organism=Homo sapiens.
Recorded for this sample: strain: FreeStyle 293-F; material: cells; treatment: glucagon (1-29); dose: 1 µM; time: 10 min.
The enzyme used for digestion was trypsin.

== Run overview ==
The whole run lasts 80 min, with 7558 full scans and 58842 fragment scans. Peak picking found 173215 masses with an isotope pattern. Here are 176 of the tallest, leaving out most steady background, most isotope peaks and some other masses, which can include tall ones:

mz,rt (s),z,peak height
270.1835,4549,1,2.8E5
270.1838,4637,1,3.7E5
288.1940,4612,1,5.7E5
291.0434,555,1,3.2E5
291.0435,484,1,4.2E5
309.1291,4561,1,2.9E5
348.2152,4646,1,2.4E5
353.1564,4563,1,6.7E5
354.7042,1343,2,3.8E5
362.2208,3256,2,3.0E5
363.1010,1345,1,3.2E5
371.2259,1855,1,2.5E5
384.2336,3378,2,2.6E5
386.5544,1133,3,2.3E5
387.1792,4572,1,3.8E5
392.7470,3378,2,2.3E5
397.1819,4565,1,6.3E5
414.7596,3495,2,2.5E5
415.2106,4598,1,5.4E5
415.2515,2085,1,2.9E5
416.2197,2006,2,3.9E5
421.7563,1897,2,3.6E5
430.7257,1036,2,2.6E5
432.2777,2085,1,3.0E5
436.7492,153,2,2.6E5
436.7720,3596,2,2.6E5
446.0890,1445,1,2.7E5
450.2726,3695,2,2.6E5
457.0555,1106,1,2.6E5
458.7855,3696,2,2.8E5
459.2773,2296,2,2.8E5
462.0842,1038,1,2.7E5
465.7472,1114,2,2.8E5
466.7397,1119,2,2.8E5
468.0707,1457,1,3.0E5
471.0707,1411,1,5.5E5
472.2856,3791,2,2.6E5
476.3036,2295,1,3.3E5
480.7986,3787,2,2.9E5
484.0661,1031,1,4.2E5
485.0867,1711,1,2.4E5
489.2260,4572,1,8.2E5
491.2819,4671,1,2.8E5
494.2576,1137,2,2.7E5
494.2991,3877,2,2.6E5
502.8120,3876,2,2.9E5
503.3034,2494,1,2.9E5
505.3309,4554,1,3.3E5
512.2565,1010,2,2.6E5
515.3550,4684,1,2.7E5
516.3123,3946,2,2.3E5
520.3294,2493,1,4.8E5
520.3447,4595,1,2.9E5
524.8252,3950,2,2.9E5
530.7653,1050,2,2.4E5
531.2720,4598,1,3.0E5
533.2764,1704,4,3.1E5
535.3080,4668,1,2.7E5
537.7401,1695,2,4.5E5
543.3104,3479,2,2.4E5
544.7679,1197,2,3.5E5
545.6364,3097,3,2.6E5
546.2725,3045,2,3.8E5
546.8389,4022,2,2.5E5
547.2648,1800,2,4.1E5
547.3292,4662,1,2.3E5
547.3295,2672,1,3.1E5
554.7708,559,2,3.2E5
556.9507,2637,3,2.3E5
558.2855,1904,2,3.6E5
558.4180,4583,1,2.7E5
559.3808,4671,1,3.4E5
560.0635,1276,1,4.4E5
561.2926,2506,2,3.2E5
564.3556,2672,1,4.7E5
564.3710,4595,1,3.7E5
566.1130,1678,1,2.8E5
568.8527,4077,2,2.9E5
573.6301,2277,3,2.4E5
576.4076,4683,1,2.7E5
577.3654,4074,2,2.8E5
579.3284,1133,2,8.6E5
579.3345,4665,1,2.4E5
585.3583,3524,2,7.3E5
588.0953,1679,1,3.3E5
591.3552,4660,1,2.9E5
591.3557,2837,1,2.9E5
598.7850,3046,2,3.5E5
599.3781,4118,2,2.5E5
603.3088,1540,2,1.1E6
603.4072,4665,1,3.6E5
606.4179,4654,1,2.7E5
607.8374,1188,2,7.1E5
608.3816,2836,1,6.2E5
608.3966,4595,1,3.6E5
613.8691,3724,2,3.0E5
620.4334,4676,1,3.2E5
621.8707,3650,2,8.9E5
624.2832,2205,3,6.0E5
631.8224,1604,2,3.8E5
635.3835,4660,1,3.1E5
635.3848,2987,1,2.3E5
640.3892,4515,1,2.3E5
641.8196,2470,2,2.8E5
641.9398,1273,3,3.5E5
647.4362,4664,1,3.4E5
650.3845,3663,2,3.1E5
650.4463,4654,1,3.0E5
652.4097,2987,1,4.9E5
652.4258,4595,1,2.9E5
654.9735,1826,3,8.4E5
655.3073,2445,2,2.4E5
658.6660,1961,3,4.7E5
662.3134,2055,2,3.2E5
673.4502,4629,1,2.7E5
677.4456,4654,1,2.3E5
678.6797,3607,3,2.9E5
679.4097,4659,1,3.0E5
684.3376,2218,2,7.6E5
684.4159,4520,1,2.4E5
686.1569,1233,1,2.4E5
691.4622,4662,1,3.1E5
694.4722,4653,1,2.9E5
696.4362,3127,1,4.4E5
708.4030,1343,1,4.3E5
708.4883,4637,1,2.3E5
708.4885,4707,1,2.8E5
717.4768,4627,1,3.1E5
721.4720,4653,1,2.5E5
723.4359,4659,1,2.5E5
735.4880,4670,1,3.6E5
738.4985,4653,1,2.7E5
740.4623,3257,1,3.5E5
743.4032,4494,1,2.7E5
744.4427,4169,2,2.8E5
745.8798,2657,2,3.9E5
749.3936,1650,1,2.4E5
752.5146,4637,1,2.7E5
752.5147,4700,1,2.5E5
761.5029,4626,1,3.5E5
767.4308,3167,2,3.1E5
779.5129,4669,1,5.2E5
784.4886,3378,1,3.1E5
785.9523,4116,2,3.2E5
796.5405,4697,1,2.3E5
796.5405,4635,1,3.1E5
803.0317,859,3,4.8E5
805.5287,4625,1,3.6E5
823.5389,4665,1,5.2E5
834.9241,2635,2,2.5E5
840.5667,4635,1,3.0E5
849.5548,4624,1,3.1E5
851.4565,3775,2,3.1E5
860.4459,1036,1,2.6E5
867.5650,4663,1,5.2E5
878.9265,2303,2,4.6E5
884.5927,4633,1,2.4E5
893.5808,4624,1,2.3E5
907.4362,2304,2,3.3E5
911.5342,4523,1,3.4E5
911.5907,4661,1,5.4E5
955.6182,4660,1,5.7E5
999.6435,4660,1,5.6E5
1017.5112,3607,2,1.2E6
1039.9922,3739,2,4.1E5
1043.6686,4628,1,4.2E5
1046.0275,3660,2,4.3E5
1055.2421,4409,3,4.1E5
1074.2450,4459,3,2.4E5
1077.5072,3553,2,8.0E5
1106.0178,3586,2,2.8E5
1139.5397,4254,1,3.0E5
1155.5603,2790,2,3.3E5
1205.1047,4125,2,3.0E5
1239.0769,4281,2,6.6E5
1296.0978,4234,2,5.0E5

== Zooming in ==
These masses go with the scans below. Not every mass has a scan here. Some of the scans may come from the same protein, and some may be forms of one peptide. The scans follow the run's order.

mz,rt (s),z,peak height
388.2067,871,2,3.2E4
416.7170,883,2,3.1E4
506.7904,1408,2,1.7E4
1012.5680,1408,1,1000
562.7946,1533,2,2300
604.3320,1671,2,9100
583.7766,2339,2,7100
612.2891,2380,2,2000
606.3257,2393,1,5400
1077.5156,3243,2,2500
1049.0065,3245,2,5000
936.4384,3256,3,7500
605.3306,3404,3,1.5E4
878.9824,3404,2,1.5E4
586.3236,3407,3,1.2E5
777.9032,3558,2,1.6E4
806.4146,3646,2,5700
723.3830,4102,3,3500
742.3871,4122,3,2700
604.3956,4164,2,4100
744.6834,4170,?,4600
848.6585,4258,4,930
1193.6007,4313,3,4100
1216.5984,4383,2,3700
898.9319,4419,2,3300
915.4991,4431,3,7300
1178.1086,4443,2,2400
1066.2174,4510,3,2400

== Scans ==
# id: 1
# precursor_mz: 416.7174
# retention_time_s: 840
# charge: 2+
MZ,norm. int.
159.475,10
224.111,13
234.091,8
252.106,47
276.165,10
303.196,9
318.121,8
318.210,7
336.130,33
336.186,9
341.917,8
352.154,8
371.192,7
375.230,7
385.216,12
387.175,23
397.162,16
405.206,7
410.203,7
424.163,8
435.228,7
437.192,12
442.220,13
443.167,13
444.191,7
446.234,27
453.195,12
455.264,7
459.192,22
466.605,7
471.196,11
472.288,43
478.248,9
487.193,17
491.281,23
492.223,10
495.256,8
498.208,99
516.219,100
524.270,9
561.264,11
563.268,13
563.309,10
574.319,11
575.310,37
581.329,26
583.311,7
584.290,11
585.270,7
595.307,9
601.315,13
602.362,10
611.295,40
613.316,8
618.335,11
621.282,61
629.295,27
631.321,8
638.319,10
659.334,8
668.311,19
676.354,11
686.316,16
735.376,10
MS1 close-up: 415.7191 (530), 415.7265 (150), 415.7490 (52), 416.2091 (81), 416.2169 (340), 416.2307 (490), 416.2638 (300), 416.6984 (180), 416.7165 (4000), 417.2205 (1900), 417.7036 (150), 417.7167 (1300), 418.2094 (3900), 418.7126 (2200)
Marked peaks: nothing assigned
Candidates: no reliable match

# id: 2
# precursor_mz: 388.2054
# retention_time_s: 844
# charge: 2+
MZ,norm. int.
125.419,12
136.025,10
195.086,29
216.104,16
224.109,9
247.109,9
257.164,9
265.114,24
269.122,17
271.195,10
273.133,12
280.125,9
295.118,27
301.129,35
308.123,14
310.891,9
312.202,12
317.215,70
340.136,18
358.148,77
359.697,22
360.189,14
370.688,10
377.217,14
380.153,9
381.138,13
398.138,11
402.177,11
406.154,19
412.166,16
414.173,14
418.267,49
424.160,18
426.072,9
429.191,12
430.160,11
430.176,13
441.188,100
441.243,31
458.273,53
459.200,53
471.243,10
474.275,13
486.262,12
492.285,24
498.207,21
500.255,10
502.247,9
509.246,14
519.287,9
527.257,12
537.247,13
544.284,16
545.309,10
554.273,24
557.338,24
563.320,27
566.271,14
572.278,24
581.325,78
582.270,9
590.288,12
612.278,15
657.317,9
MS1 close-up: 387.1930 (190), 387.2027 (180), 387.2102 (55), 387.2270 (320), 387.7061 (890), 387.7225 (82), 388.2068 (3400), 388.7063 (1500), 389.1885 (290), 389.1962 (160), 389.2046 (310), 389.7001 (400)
Marked peaks:
317.215,y3
418.267,y4
581.325,y5
359.697,y6^2+
195.086,b2
358.148,b3
459.200,b4
572.278,b5
563.320,y5-H2O
340.136,b3-H2O
441.188,b4-H2O
554.273,b5-H2O
544.284,a5
265.114,int. YT
273.133,int. HY-CO
301.129,int. HY
402.177,int. HYT
Candidates:
1. GHYTIGK (prob. 99%)

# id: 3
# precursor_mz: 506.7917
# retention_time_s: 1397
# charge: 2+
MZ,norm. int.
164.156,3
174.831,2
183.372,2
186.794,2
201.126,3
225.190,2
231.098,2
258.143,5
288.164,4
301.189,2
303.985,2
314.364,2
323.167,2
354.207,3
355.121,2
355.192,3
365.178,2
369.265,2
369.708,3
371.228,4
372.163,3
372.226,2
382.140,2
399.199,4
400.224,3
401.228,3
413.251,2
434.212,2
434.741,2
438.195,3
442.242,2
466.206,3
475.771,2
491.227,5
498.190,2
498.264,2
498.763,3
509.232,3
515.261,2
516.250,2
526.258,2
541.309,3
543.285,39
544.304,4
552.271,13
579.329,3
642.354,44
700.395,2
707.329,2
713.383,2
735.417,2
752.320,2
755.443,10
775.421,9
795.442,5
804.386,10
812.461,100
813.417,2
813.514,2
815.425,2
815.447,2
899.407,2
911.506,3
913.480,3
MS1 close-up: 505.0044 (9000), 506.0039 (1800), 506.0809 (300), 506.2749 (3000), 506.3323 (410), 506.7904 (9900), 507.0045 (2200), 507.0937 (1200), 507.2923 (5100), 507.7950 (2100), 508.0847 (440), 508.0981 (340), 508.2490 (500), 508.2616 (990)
Marked peaks:
372.226,y3
543.285,y5
642.354,y6
755.443,y7
812.461,y8
201.126,b2
258.143,b3
371.228,b4
355.192,y3-NH3
526.258,y5-NH3
369.708,y7-NH3^2+
795.442,y8-NH3
399.199,int. VGNQ
Candidates:
1. TVGIVGNQPK (prob. 99%)

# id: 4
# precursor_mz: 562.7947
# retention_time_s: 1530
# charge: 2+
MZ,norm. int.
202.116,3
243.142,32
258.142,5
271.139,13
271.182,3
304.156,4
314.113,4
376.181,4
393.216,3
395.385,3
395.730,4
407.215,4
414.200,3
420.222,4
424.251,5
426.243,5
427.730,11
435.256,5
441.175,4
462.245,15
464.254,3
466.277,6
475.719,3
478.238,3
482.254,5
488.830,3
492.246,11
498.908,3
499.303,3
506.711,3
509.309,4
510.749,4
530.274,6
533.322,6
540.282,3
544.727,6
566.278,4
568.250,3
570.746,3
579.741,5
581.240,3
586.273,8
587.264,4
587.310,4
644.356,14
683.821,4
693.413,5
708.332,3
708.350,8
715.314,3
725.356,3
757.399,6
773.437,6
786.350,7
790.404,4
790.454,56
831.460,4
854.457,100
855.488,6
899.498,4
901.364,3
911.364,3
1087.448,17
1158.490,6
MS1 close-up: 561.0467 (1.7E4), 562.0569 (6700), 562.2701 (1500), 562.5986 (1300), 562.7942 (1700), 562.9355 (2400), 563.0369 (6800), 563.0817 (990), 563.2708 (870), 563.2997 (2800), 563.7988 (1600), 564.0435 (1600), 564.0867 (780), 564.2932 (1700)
Marked peaks:
393.216,y3
530.274,y4
757.399,y6
854.457,y7
427.730,y7^2+
271.139,b2
466.277,y4-CH4SO
790.454,y7-CH4SO
395.730,y7-CH4SO^2+
243.142,a2
462.245,int. PNLH
708.350,int. PNLHVM(+15.99)
Candidates:
1. (+57.02)-NVPNLHVM(+15.99)K (prob. 50%)

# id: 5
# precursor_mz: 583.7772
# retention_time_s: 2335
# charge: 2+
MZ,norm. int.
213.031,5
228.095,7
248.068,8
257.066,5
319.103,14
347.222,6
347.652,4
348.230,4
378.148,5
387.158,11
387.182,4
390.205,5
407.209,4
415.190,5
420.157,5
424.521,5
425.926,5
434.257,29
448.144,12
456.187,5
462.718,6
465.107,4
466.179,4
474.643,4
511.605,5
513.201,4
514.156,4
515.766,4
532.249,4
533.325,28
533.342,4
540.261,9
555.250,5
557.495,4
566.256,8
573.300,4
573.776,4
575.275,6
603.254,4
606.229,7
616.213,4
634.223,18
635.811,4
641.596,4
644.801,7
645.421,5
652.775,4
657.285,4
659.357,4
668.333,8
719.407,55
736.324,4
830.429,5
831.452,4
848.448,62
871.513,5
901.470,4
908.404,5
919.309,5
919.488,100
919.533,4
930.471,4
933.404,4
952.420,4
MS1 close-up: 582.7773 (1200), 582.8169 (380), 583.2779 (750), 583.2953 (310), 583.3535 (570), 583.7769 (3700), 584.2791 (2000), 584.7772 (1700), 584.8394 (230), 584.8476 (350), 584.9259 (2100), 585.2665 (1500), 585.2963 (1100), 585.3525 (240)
Marked peaks:
347.222,y3
434.257,y4
533.325,y5
719.407,y6
848.448,y7
919.488,y8
540.261,y9^2+
248.068,b2
319.103,b3
448.144,b4
634.223,b5
933.404,b8
830.429,y7-H2O
901.470,y8-H2O
616.213,b5-H2O
606.229,a5
Candidates:
1. SC(+57.02)AEWVSLSK (prob. 99%)

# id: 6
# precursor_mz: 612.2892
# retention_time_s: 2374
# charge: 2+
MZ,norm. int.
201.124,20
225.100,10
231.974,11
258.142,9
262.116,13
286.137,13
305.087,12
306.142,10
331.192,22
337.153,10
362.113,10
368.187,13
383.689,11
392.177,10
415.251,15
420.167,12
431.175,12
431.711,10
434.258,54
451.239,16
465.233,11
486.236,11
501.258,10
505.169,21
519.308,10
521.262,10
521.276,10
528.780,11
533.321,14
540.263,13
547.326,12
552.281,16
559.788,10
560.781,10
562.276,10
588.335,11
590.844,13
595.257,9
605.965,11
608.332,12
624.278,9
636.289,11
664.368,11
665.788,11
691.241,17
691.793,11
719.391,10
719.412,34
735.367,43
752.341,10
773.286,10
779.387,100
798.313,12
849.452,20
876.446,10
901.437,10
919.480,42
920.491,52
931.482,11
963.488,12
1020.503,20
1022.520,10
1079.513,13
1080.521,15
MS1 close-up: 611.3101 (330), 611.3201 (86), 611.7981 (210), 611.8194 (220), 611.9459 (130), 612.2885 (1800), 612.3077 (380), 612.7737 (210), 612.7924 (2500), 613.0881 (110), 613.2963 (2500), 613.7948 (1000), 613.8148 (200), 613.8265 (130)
Against scan 5, this peptide measures about 57.02 Da heavier. Shared peaks include scan 5's y4, y5, y6, y8 and y9^2+. Shifted by that mass: scan 5's b2 to 305.087, b4 to 505.169, b5 to 691.241.
Marked peaks:
434.258,y4
533.321,y5
719.412,y6
919.480,y8
1079.513,y9
540.263,y9^2+
305.087,b2
505.169,b4
691.241,b5
451.239,y8-H2O^2+
1080.521,y9 M+1
Candidates:
1. (+57.02)-SC(+57.02)AEWVSLSK (prob. 80%)

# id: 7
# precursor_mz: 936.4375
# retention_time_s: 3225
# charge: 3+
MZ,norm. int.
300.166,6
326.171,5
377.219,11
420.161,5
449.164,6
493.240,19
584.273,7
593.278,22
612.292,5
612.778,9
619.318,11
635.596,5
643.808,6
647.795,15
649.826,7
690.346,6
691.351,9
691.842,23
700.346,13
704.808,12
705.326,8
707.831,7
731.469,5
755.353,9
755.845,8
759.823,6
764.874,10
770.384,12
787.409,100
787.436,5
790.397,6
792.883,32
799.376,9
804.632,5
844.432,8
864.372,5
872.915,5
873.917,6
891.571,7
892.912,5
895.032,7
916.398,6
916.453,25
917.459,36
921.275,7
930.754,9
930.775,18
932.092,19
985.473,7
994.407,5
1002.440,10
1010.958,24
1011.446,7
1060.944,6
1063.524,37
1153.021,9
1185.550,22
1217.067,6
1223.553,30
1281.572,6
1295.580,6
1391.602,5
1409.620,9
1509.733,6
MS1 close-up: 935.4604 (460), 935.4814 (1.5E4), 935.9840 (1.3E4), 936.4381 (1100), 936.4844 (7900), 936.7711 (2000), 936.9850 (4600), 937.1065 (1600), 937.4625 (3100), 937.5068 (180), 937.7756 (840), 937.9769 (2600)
Marked peaks:
377.219,y3
619.318,y5
787.409,y7
916.453,y8
1063.524,y9
1223.553,y10
612.292,y10^2+
647.795,y11^2+
704.808,y12^2+
755.353,y13^2+
799.376,b6
985.473,b8
493.240,b8^2+
1185.550,b10
593.278,b10^2+
649.826,b11^2+
700.346,b12^2+
792.883,b14^2+
872.915,b15^2+
1010.958,b17^2+
1281.572,b22^2+
770.384,y7-NH3
1391.602,y12-NH3
584.273,b10-H2O^2+
691.351,b12-H2O^2+
691.842,b12-NH3^2+
864.372,b15-NH3^2+
1002.440,b17-NH3^2+
930.775,precursor-NH3^3+
Candidates:
1. AYH(+57.02)EQLSVAEITNAC(+57.02)FEPANQMVK (prob. 40%)
2. AYHE(+57.02)QLSVAEITNAC(+57.02)FEPANQMVK (prob. 5%)
3. (+57.02)-AYHEQLSVAEITNAC(+57.02)FEPANQMVK (prob. 5%)

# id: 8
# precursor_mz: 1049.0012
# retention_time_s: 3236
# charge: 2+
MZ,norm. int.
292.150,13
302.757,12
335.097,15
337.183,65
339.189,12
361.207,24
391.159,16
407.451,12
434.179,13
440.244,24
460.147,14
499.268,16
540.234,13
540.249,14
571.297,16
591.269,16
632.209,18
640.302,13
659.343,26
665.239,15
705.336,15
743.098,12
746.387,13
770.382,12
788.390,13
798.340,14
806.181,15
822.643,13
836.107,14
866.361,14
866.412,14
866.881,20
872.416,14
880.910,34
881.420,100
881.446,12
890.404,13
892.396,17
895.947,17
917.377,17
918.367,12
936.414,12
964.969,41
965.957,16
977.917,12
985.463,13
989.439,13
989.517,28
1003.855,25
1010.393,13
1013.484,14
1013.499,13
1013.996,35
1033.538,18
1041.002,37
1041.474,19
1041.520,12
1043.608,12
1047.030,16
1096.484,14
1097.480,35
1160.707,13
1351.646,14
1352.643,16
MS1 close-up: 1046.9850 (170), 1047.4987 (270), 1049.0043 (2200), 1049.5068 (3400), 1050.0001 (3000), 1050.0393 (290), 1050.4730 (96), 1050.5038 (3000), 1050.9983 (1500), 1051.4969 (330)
Marked peaks:
361.207,y3
1351.646,y13
880.910,y18^2+
964.969,y20^2+
1013.499,y21^2+
337.183,b4
659.343,b8
746.387,b9
872.416,y18-NH3^2+
1352.643,y13 M+1
Candidates:
1. APPAPGPASGGSGEVDELFDVK (prob. 90%)

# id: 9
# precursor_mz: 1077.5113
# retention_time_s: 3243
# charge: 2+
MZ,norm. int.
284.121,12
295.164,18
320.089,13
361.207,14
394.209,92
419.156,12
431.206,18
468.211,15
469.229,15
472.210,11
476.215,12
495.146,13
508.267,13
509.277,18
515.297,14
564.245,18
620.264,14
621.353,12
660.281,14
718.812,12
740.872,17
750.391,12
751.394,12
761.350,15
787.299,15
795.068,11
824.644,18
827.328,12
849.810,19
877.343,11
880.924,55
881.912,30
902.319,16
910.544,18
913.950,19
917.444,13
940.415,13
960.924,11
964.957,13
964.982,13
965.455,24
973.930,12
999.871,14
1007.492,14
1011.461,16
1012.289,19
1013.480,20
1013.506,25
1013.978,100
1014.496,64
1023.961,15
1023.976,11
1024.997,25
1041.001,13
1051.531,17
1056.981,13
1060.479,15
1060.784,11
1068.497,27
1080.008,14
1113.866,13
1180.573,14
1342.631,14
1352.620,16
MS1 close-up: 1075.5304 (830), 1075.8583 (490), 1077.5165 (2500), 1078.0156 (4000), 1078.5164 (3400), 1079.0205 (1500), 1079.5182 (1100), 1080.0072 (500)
Marked peaks:
361.207,y3
508.267,y4
621.353,y5
750.391,y6
880.924,y18^2+
964.957,y20^2+
1013.480,y21^2+
394.209,b4
917.444,b11
1068.497,precursor-H2O^2+
965.455,y20^2+ M+1
Candidates:
1. (+57.02)-APPAPGPASGGSGEVDELFDVK (prob. 40%)

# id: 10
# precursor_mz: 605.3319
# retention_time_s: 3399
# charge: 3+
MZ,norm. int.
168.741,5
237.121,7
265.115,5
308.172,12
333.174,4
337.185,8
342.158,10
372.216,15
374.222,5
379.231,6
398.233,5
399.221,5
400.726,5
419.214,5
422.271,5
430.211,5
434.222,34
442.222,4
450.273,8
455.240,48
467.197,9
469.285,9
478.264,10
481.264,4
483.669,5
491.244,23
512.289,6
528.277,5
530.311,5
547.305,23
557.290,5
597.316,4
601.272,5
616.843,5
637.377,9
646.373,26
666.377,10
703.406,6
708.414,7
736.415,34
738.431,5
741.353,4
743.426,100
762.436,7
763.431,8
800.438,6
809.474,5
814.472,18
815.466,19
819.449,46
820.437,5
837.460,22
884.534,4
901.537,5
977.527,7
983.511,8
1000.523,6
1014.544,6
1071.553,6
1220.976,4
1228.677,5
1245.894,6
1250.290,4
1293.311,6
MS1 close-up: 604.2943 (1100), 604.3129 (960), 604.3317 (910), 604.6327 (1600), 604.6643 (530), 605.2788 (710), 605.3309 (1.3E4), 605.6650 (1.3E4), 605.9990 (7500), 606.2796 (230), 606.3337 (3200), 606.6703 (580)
Marked peaks:
434.222,y4
547.305,y5
646.373,y6
743.426,y7
372.216,y7^2+
814.472,y8
977.527,y9
308.172,b2
455.240,b3
736.415,b6
837.460,b7
1000.523,b8
1071.553,b9
399.221,y8-NH3^2+
819.449,b7-H2O
708.414,a6
Candidates:
1. (+57.02)-IHFPLATYAPVISAEK (prob. 55%)
2. IH(+57.02)FPLATYAPVISAEK (prob. 15%)

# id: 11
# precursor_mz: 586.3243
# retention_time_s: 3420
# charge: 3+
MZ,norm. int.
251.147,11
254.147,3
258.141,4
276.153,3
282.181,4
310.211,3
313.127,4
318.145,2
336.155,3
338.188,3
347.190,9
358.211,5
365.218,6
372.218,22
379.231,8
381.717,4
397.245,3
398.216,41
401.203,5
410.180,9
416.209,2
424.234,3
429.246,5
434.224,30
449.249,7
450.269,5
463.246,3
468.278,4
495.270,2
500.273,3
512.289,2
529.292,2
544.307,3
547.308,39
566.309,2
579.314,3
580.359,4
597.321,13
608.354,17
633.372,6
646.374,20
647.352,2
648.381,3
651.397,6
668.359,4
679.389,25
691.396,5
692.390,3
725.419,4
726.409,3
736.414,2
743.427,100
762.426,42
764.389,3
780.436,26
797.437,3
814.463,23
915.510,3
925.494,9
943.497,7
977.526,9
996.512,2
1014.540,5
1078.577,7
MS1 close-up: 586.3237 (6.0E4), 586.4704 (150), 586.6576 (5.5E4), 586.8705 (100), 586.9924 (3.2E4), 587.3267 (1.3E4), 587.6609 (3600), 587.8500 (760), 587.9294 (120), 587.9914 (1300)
Marked peaks:
276.153,y2
347.190,y3
434.224,y4
547.308,y5
646.374,y6
743.427,y7
372.218,y7^2+
814.463,y8
977.526,y9
1078.577,y10
251.147,b2
398.216,b3
495.270,b4
608.354,b5
679.389,b6
780.436,b7
943.497,b8
1014.540,b9
258.141,y2-H2O
416.209,y4-H2O
529.292,y5-H2O
725.419,y7-H2O
726.409,y7-NH3
797.437,y8-NH3
566.309,y11-H2O^2+
762.426,b7-H2O
381.717,b7-H2O^2+
925.494,b8-H2O
463.246,b8-H2O^2+
580.359,a5
651.397,a6
915.510,a8
282.181,int. PLA
310.211,int. PVI
318.145,int. ATY-H2O
336.155,int. ATY
358.211,int. FPL
397.245,int. PVIS
401.203,int. ISAE
429.246,int. FPLA
468.278,int. PVISA
597.321,int. PVISAE
Candidates:
1. IHFPLATYAPVISAEK (prob. 99%)

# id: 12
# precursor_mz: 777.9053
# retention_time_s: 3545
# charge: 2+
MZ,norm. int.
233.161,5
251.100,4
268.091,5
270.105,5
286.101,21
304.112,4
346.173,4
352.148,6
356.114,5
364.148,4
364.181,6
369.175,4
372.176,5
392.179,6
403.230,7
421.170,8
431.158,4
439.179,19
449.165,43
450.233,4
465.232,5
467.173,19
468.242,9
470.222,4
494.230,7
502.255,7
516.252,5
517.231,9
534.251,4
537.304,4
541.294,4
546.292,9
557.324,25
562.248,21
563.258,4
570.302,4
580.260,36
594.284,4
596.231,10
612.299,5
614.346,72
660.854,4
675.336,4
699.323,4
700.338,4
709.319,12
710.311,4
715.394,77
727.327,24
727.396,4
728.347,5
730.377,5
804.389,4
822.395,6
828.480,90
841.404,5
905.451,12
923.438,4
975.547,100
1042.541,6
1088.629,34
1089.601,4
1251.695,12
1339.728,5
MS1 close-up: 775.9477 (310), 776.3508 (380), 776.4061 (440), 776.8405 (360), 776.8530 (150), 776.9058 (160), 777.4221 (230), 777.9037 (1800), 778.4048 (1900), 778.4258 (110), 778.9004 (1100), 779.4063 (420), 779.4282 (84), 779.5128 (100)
Marked peaks:
557.324,y5
614.346,y6
715.394,y7
828.480,y8
975.547,y9
1088.629,y10
1251.695,y11
304.112,b3
467.173,b4
580.260,b5
727.327,b6
660.854,y12-H2O^2+
286.101,b3-H2O
449.165,b4-H2O
562.248,b5-H2O
709.319,b6-H2O
822.395,b7-H2O
923.438,b8-H2O
439.179,a4
251.100,int. SY
270.105,int. GPD
352.148,int. TSY
369.175,int. GPDV
465.232,int. TSYL
537.304,int. YLFI
Candidates:
1. DTSYLFITGPDVVK (prob. 99%)

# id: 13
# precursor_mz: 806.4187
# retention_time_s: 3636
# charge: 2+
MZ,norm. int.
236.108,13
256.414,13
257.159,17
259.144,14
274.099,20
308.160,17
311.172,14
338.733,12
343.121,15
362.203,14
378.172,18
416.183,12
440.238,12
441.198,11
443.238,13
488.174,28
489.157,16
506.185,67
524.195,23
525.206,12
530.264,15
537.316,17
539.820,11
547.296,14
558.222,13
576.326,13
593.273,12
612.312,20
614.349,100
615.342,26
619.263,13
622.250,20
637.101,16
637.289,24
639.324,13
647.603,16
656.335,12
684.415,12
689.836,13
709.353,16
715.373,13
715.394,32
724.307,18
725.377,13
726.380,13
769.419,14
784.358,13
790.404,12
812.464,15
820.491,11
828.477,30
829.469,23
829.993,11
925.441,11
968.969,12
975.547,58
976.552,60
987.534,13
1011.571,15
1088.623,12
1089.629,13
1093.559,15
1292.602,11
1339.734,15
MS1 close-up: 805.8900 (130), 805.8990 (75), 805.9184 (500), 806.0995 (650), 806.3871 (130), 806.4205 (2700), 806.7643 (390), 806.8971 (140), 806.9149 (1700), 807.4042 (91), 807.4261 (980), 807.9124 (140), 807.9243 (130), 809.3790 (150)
Marked peaks:
614.349,y6
715.394,y7
828.477,y8
975.547,y9
1088.623,y10
274.099,b2
524.195,b4
784.358,b6
343.121,b3-H2O
506.185,b4-H2O
619.263,b5-H2O
362.203,int. FIT
976.552,y9 M+1
1089.629,y10 M+1
Candidates:
1. (+57.02)-DTSYLFITGPDVVK (prob. 35%)

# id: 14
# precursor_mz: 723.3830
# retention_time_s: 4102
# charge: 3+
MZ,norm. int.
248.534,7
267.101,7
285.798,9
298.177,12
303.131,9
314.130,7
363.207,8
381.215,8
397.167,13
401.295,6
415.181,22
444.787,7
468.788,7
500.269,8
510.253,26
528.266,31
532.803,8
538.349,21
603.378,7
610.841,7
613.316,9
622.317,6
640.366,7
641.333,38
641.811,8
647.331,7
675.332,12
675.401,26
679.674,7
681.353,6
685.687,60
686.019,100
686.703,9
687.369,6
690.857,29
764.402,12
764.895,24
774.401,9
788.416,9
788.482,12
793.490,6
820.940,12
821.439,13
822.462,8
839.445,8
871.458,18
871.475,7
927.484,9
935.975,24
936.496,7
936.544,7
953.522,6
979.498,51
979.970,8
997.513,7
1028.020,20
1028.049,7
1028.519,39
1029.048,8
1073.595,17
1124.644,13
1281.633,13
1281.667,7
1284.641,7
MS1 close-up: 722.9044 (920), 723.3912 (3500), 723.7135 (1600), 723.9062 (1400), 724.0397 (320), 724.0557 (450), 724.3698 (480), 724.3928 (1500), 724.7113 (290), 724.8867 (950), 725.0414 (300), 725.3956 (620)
Marked peaks:
401.295,y3
538.349,y4
675.401,y5
788.482,y6
532.803,y8^2+
1281.667,y10
641.333,y10^2+
690.857,y11^2+
764.402,y12^2+
820.940,y13^2+
871.458,y14^2+
935.975,y15^2+
979.498,y16^2+
1028.020,y17^2+
685.687,y17^3+
298.177,b3
528.266,b5
788.416,b7
997.513,b17^2+
927.484,y15-NH3^2+
510.253,b5-H2O
500.269,a5
415.181,int. PSET
675.332,int. PSETIF
686.019,y17^3+ M+1
821.439,y13^2+ M+1
1028.519,y17^2+ M+1
Candidates:
1. LPSETIFVGC(+57.02)EFLHHLLR (prob. 99%)

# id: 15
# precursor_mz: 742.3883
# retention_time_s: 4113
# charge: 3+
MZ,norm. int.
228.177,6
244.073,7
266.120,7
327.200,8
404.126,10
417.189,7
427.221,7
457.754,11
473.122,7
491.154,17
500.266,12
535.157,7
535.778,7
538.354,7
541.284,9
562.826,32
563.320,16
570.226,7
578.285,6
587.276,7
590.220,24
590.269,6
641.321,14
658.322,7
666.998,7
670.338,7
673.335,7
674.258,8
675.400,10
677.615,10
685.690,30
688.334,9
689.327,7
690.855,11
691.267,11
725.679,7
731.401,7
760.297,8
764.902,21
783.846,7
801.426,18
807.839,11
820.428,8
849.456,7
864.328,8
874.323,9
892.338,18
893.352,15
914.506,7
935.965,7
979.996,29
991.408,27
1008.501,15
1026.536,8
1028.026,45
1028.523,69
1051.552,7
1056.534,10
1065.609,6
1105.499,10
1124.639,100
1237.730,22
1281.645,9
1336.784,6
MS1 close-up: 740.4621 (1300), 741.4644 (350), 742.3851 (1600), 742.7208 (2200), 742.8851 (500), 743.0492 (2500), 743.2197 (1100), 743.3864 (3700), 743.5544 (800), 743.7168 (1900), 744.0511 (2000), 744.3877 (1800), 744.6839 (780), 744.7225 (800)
Marked peaks:
538.354,y4
675.400,y5
1281.645,y10
641.321,y10^2+
690.855,y11^2+
935.965,y15^2+
1028.026,y17^2+
327.200,a3
1028.523,y17^2+ M+1
Candidates:
1. (+57.02)-LPSETIFVGC(+57.02)EFLHHLLR (prob. 40%)

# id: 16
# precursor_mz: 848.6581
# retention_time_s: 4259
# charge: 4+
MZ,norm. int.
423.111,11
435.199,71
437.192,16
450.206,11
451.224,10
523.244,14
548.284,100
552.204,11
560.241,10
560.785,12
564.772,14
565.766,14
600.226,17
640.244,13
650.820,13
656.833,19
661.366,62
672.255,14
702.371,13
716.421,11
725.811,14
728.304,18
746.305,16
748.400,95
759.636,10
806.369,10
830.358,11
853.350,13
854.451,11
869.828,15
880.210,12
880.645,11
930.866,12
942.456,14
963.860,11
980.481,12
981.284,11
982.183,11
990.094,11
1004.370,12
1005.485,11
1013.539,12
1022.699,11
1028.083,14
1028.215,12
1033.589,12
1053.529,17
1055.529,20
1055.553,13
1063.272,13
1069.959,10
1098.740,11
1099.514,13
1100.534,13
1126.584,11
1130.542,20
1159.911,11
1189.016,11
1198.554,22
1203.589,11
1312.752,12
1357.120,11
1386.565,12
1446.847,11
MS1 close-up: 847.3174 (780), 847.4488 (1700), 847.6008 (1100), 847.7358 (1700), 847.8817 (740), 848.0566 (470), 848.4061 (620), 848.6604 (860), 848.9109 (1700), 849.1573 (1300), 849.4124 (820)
Marked peaks:
435.199,y3
548.284,y4
661.366,y5
748.400,y6
1053.529,y9
1100.534,y21^2+
746.305,b7
672.255,b6-NH3
728.304,b7-H2O
1357.120,b27-NH3^2+
Candidates:
1. LADQC(+57.02)TGLQGFLVFHSFGGGTGSGFTSLLMER as its M+1 isotope (prob. 55%)

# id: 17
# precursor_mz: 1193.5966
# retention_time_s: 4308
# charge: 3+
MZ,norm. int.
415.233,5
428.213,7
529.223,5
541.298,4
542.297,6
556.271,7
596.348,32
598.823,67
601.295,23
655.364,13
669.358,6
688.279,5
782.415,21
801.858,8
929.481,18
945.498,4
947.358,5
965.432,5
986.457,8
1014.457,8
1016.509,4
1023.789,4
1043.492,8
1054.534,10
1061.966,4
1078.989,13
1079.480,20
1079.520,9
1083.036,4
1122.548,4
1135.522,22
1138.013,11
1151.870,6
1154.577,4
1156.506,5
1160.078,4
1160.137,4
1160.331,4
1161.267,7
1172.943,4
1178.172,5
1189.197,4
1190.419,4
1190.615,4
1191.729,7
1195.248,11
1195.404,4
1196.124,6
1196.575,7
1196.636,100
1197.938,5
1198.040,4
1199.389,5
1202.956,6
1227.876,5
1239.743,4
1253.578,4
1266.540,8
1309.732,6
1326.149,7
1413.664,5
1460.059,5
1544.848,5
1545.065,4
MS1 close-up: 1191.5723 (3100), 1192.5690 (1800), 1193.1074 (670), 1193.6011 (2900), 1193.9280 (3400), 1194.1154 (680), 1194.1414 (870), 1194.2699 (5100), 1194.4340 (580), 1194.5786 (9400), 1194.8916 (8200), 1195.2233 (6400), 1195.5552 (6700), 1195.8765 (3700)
Marked peaks:
596.348,y6
782.415,y8
929.481,y9
1196.636,y12
598.823,y12^2+
1309.732,y13
655.364,y13^2+
541.298,y11-H2O^2+
986.457,b10-NH3
415.233,int. PGLF
428.213,int. QGEL
601.295,int. PGLFGE
Candidates:
1. LAGTFAAQENC(+57.02)FQYLQQGELLPGLFGEPGPLGR (prob. 60%)

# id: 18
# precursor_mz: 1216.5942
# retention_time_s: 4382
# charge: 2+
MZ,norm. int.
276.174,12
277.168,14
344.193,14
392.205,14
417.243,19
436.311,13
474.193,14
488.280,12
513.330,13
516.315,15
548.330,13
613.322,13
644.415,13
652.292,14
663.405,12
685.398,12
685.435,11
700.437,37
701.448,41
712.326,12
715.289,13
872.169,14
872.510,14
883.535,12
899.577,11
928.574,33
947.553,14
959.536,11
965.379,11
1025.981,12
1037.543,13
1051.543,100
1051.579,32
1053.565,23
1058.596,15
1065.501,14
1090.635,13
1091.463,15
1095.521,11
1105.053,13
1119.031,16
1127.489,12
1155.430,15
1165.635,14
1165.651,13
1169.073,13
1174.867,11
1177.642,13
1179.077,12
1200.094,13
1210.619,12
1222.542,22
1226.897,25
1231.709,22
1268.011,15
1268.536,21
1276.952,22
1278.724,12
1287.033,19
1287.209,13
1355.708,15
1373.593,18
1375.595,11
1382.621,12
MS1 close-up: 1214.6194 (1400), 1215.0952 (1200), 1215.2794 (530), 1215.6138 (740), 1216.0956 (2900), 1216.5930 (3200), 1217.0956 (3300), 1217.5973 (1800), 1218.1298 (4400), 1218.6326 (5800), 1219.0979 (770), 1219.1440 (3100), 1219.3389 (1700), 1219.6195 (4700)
Marked peaks: nothing assigned
Candidates: no reliable match

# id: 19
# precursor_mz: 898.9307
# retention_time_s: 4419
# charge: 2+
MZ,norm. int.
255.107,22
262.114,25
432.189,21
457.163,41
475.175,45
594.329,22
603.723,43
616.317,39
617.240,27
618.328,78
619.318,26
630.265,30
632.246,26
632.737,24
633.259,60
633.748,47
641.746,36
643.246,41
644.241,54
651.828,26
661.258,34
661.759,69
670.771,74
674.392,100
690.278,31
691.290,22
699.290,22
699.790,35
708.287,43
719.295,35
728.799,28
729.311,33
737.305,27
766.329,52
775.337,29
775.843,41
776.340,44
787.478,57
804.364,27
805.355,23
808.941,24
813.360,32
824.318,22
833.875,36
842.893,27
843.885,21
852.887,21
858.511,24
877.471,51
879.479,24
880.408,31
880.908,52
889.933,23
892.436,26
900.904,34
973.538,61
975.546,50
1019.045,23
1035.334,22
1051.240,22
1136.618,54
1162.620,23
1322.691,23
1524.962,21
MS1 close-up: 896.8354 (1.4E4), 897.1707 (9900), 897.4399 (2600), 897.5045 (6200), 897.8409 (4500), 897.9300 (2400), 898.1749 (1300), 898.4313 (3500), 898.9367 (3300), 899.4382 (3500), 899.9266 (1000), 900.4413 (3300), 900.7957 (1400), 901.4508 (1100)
Marked peaks:
674.392,y5
787.478,y6
858.511,y7
973.538,y8
1136.618,y9
1322.691,y10
475.175,b5
661.258,b6
824.318,b7
255.107,b3-H2O
457.163,b5-H2O
643.246,b6-H2O
633.259,a6
889.933,precursor-H2O^2+
Candidates:
1. (+57.02)-GSASDWYDALC(+57.02)ILLR (prob. 35%)

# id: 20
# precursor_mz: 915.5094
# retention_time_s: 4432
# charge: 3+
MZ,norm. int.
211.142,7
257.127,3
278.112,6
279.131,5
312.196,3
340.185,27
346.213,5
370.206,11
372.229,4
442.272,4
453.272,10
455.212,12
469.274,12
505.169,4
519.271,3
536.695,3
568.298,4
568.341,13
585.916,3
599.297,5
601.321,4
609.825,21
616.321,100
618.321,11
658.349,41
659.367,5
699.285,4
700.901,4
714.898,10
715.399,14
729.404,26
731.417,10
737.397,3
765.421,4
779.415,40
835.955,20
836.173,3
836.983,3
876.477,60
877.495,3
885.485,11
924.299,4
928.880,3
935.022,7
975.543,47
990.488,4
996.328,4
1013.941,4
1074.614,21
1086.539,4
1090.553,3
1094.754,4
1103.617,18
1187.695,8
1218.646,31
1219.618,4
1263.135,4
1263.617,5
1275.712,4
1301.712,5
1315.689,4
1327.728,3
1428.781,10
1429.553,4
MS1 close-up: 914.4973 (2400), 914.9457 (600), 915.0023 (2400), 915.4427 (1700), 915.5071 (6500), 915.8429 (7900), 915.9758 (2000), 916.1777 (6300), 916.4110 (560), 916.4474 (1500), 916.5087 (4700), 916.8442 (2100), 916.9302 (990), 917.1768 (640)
Marked peaks:
519.271,y4
616.321,y5
729.404,y6
876.477,y7
975.543,y8
1074.614,y9
1187.695,y10
257.127,b2
370.206,b3
469.274,b4
568.341,b5
1103.617,b10
1218.646,b11
609.825,b11^2+
1315.689,b12
658.349,b12^2+
1428.781,b13
714.898,b13^2+
779.415,b14^2+
835.955,b15^2+
885.485,b16^2+
935.022,b17^2+
599.297,y5-NH3
601.321,b11-NH3^2+
211.142,int. PI
340.185,int. PIE
346.213,int. VVF
453.272,int. PIEL
455.212,int. DPIE
715.399,b13^2+ M+1
Candidates:
1. (+57.02)-AQLVVIAHDVDPIELVVFLPALC(+57.02)R (prob. 50%)

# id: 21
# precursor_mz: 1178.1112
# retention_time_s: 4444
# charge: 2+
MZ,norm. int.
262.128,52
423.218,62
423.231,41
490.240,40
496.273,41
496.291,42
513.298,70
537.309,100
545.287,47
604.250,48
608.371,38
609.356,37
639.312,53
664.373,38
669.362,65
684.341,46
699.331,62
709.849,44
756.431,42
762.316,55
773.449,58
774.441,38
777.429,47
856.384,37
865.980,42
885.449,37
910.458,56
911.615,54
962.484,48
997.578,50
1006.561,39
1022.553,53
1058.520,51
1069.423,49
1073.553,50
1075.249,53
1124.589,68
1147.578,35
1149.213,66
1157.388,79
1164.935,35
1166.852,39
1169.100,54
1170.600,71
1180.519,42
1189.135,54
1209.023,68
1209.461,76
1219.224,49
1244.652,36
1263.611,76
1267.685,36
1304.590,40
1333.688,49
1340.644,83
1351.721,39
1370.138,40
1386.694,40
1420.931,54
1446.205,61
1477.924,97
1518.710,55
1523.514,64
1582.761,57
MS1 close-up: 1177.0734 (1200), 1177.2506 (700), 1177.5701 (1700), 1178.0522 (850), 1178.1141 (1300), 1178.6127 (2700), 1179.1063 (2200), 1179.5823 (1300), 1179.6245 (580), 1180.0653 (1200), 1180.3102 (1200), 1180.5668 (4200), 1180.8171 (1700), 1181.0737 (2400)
Marked peaks:
423.218,y3
664.373,y5
1022.553,y9
1340.644,y12
1582.761,y14
513.298,b5
773.449,b7
1333.688,b12
496.273,b5-NH3
608.371,b6-H2O
609.356,b6-NH3
756.431,b7-NH3
885.449,b8-NH3
997.578,b9-H2O
1169.100,precursor-H2O^2+
Candidates:
1. QLASLLFELGC(+57.02)TSSALQIFEK (prob. 90%)

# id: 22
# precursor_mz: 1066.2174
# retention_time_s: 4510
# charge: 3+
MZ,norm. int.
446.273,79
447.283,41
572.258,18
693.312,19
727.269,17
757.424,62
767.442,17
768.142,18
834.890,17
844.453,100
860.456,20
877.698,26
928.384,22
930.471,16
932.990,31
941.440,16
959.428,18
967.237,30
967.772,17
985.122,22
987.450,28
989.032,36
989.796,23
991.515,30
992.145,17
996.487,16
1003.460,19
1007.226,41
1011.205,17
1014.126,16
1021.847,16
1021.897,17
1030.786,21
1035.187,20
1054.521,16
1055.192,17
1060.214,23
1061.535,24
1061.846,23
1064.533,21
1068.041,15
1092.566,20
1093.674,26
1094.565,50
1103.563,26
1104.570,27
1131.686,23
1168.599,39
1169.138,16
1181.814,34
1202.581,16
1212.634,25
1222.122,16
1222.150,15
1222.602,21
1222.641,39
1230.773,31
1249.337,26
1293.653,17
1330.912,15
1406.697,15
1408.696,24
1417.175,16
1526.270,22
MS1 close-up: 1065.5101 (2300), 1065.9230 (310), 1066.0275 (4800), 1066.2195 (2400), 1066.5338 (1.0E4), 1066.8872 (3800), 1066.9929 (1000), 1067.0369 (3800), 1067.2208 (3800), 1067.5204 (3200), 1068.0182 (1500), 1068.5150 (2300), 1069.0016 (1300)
Marked peaks:
446.273,y3
757.424,y6
844.453,y7
991.515,y8
1092.566,y9
1406.697,y12
1131.686,b10
860.456,b15^2+
1103.563,b20^2+
1202.581,y21-NH3^2+
1094.565,b20-H2O^2+
1168.599,b21-NH3^2+
1060.214,precursor-H2O^3+
Candidates:
1. DLAIHILELLC(+57.02)EIVSANAETFSPDVWIK (prob. 90%)

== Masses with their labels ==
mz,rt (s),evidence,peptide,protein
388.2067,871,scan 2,GHYTIGK,TUBA1A (or a close relative)
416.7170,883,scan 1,not assigned,-
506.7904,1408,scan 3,TVGIVGNQPK,PCCB
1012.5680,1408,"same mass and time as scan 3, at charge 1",TVGIVGNQPK,PCCB
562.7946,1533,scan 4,(+57.02)-NVPNLHVM(+15.99)K (uncertain),"RPS10 (or a close relative), if the peptide is right"
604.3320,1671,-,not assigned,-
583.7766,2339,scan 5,SC(+57.02)AEWVSLSK,ATP5PD
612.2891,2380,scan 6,(+57.02)-SC(+57.02)AEWVSLSK (uncertain),"ATP5PD, if the peptide is right"
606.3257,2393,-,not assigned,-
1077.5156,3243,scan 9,(+57.02)-APPAPGPASGGSGEVDELFDVK (only a guess),"COPE, if the peptide is right"
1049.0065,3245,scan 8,APPAPGPASGGSGEVDELFDVK,COPE
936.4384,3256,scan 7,AYH(+57.02)EQLSVAEITNAC(+57.02)FEPANQMVK (only a guess),"TUBA1A (or a close relative), if the peptide is right"
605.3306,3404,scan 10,(+57.02)-IHFPLATYAPVISAEK (uncertain),"TUBA1A (or a close relative), if the peptide is right"
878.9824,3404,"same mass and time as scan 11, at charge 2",IHFPLATYAPVISAEK,TUBA1A (or a close relative)
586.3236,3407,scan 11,IHFPLATYAPVISAEK,TUBA1A (or a close relative)
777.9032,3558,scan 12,DTSYLFITGPDVVK,PCCB
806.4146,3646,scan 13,(+57.02)-DTSYLFITGPDVVK (only a guess),"PCCB, if the peptide is right"
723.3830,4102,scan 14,LPSETIFVGC(+57.02)EFLHHLLR,GEMIN4
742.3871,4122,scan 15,(+57.02)-LPSETIFVGC(+57.02)EFLHHLLR (only a guess),"GEMIN4, if the peptide is right"
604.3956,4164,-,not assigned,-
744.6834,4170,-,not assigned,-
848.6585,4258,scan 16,LADQC(+57.02)TGLQGFLVFHSFGGGTGSGFTSLLMER as its M+1 isotope (uncertain),"TUBA1A (or a close relative), if the peptide is right"
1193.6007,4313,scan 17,LAGTFAAQENC(+57.02)FQYLQQGELLPGLFGEPGPLGR (uncertain),"BRAT1, if the peptide is right"
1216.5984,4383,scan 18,not assigned,-
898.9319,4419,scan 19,(+57.02)-GSASDWYDALC(+57.02)ILLR (only a guess),"USP9X, if the peptide is right"
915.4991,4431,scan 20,(+57.02)-AQLVVIAHDVDPIELVVFLPALC(+57.02)R (uncertain),"RPL7A, if the peptide is right"
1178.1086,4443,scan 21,QLASLLFELGC(+57.02)TSSALQIFEK,TTC27
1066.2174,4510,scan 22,DLAIHILELLC(+57.02)EIVSANAETFSPDVWIK,GEMIN4

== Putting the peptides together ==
- Scans 2 and 11: 2 peptides of Tubulin alpha-1A chain (TUBA1A, Q71U36). These scans cover residues 106-112 and 265-280 of its 451 residues. Each could also come from a close relative. Scans 7, 10 and 16 may belong here too.
- Scans 3 and 12: 2 peptides of Propionyl-CoA carboxylase beta chain, mitochondrial (PCCB, P05166). These scans cover residues 219-232 and 351-360 of its 539 residues. Scan 13 may belong here too.
- Scans 14 and 22: 2 peptides of Gem-associated protein 4 (GEMIN4, P57678). These scans cover residues 308-325 and 727-754 of its 1058 residues. Scan 15 may belong here too.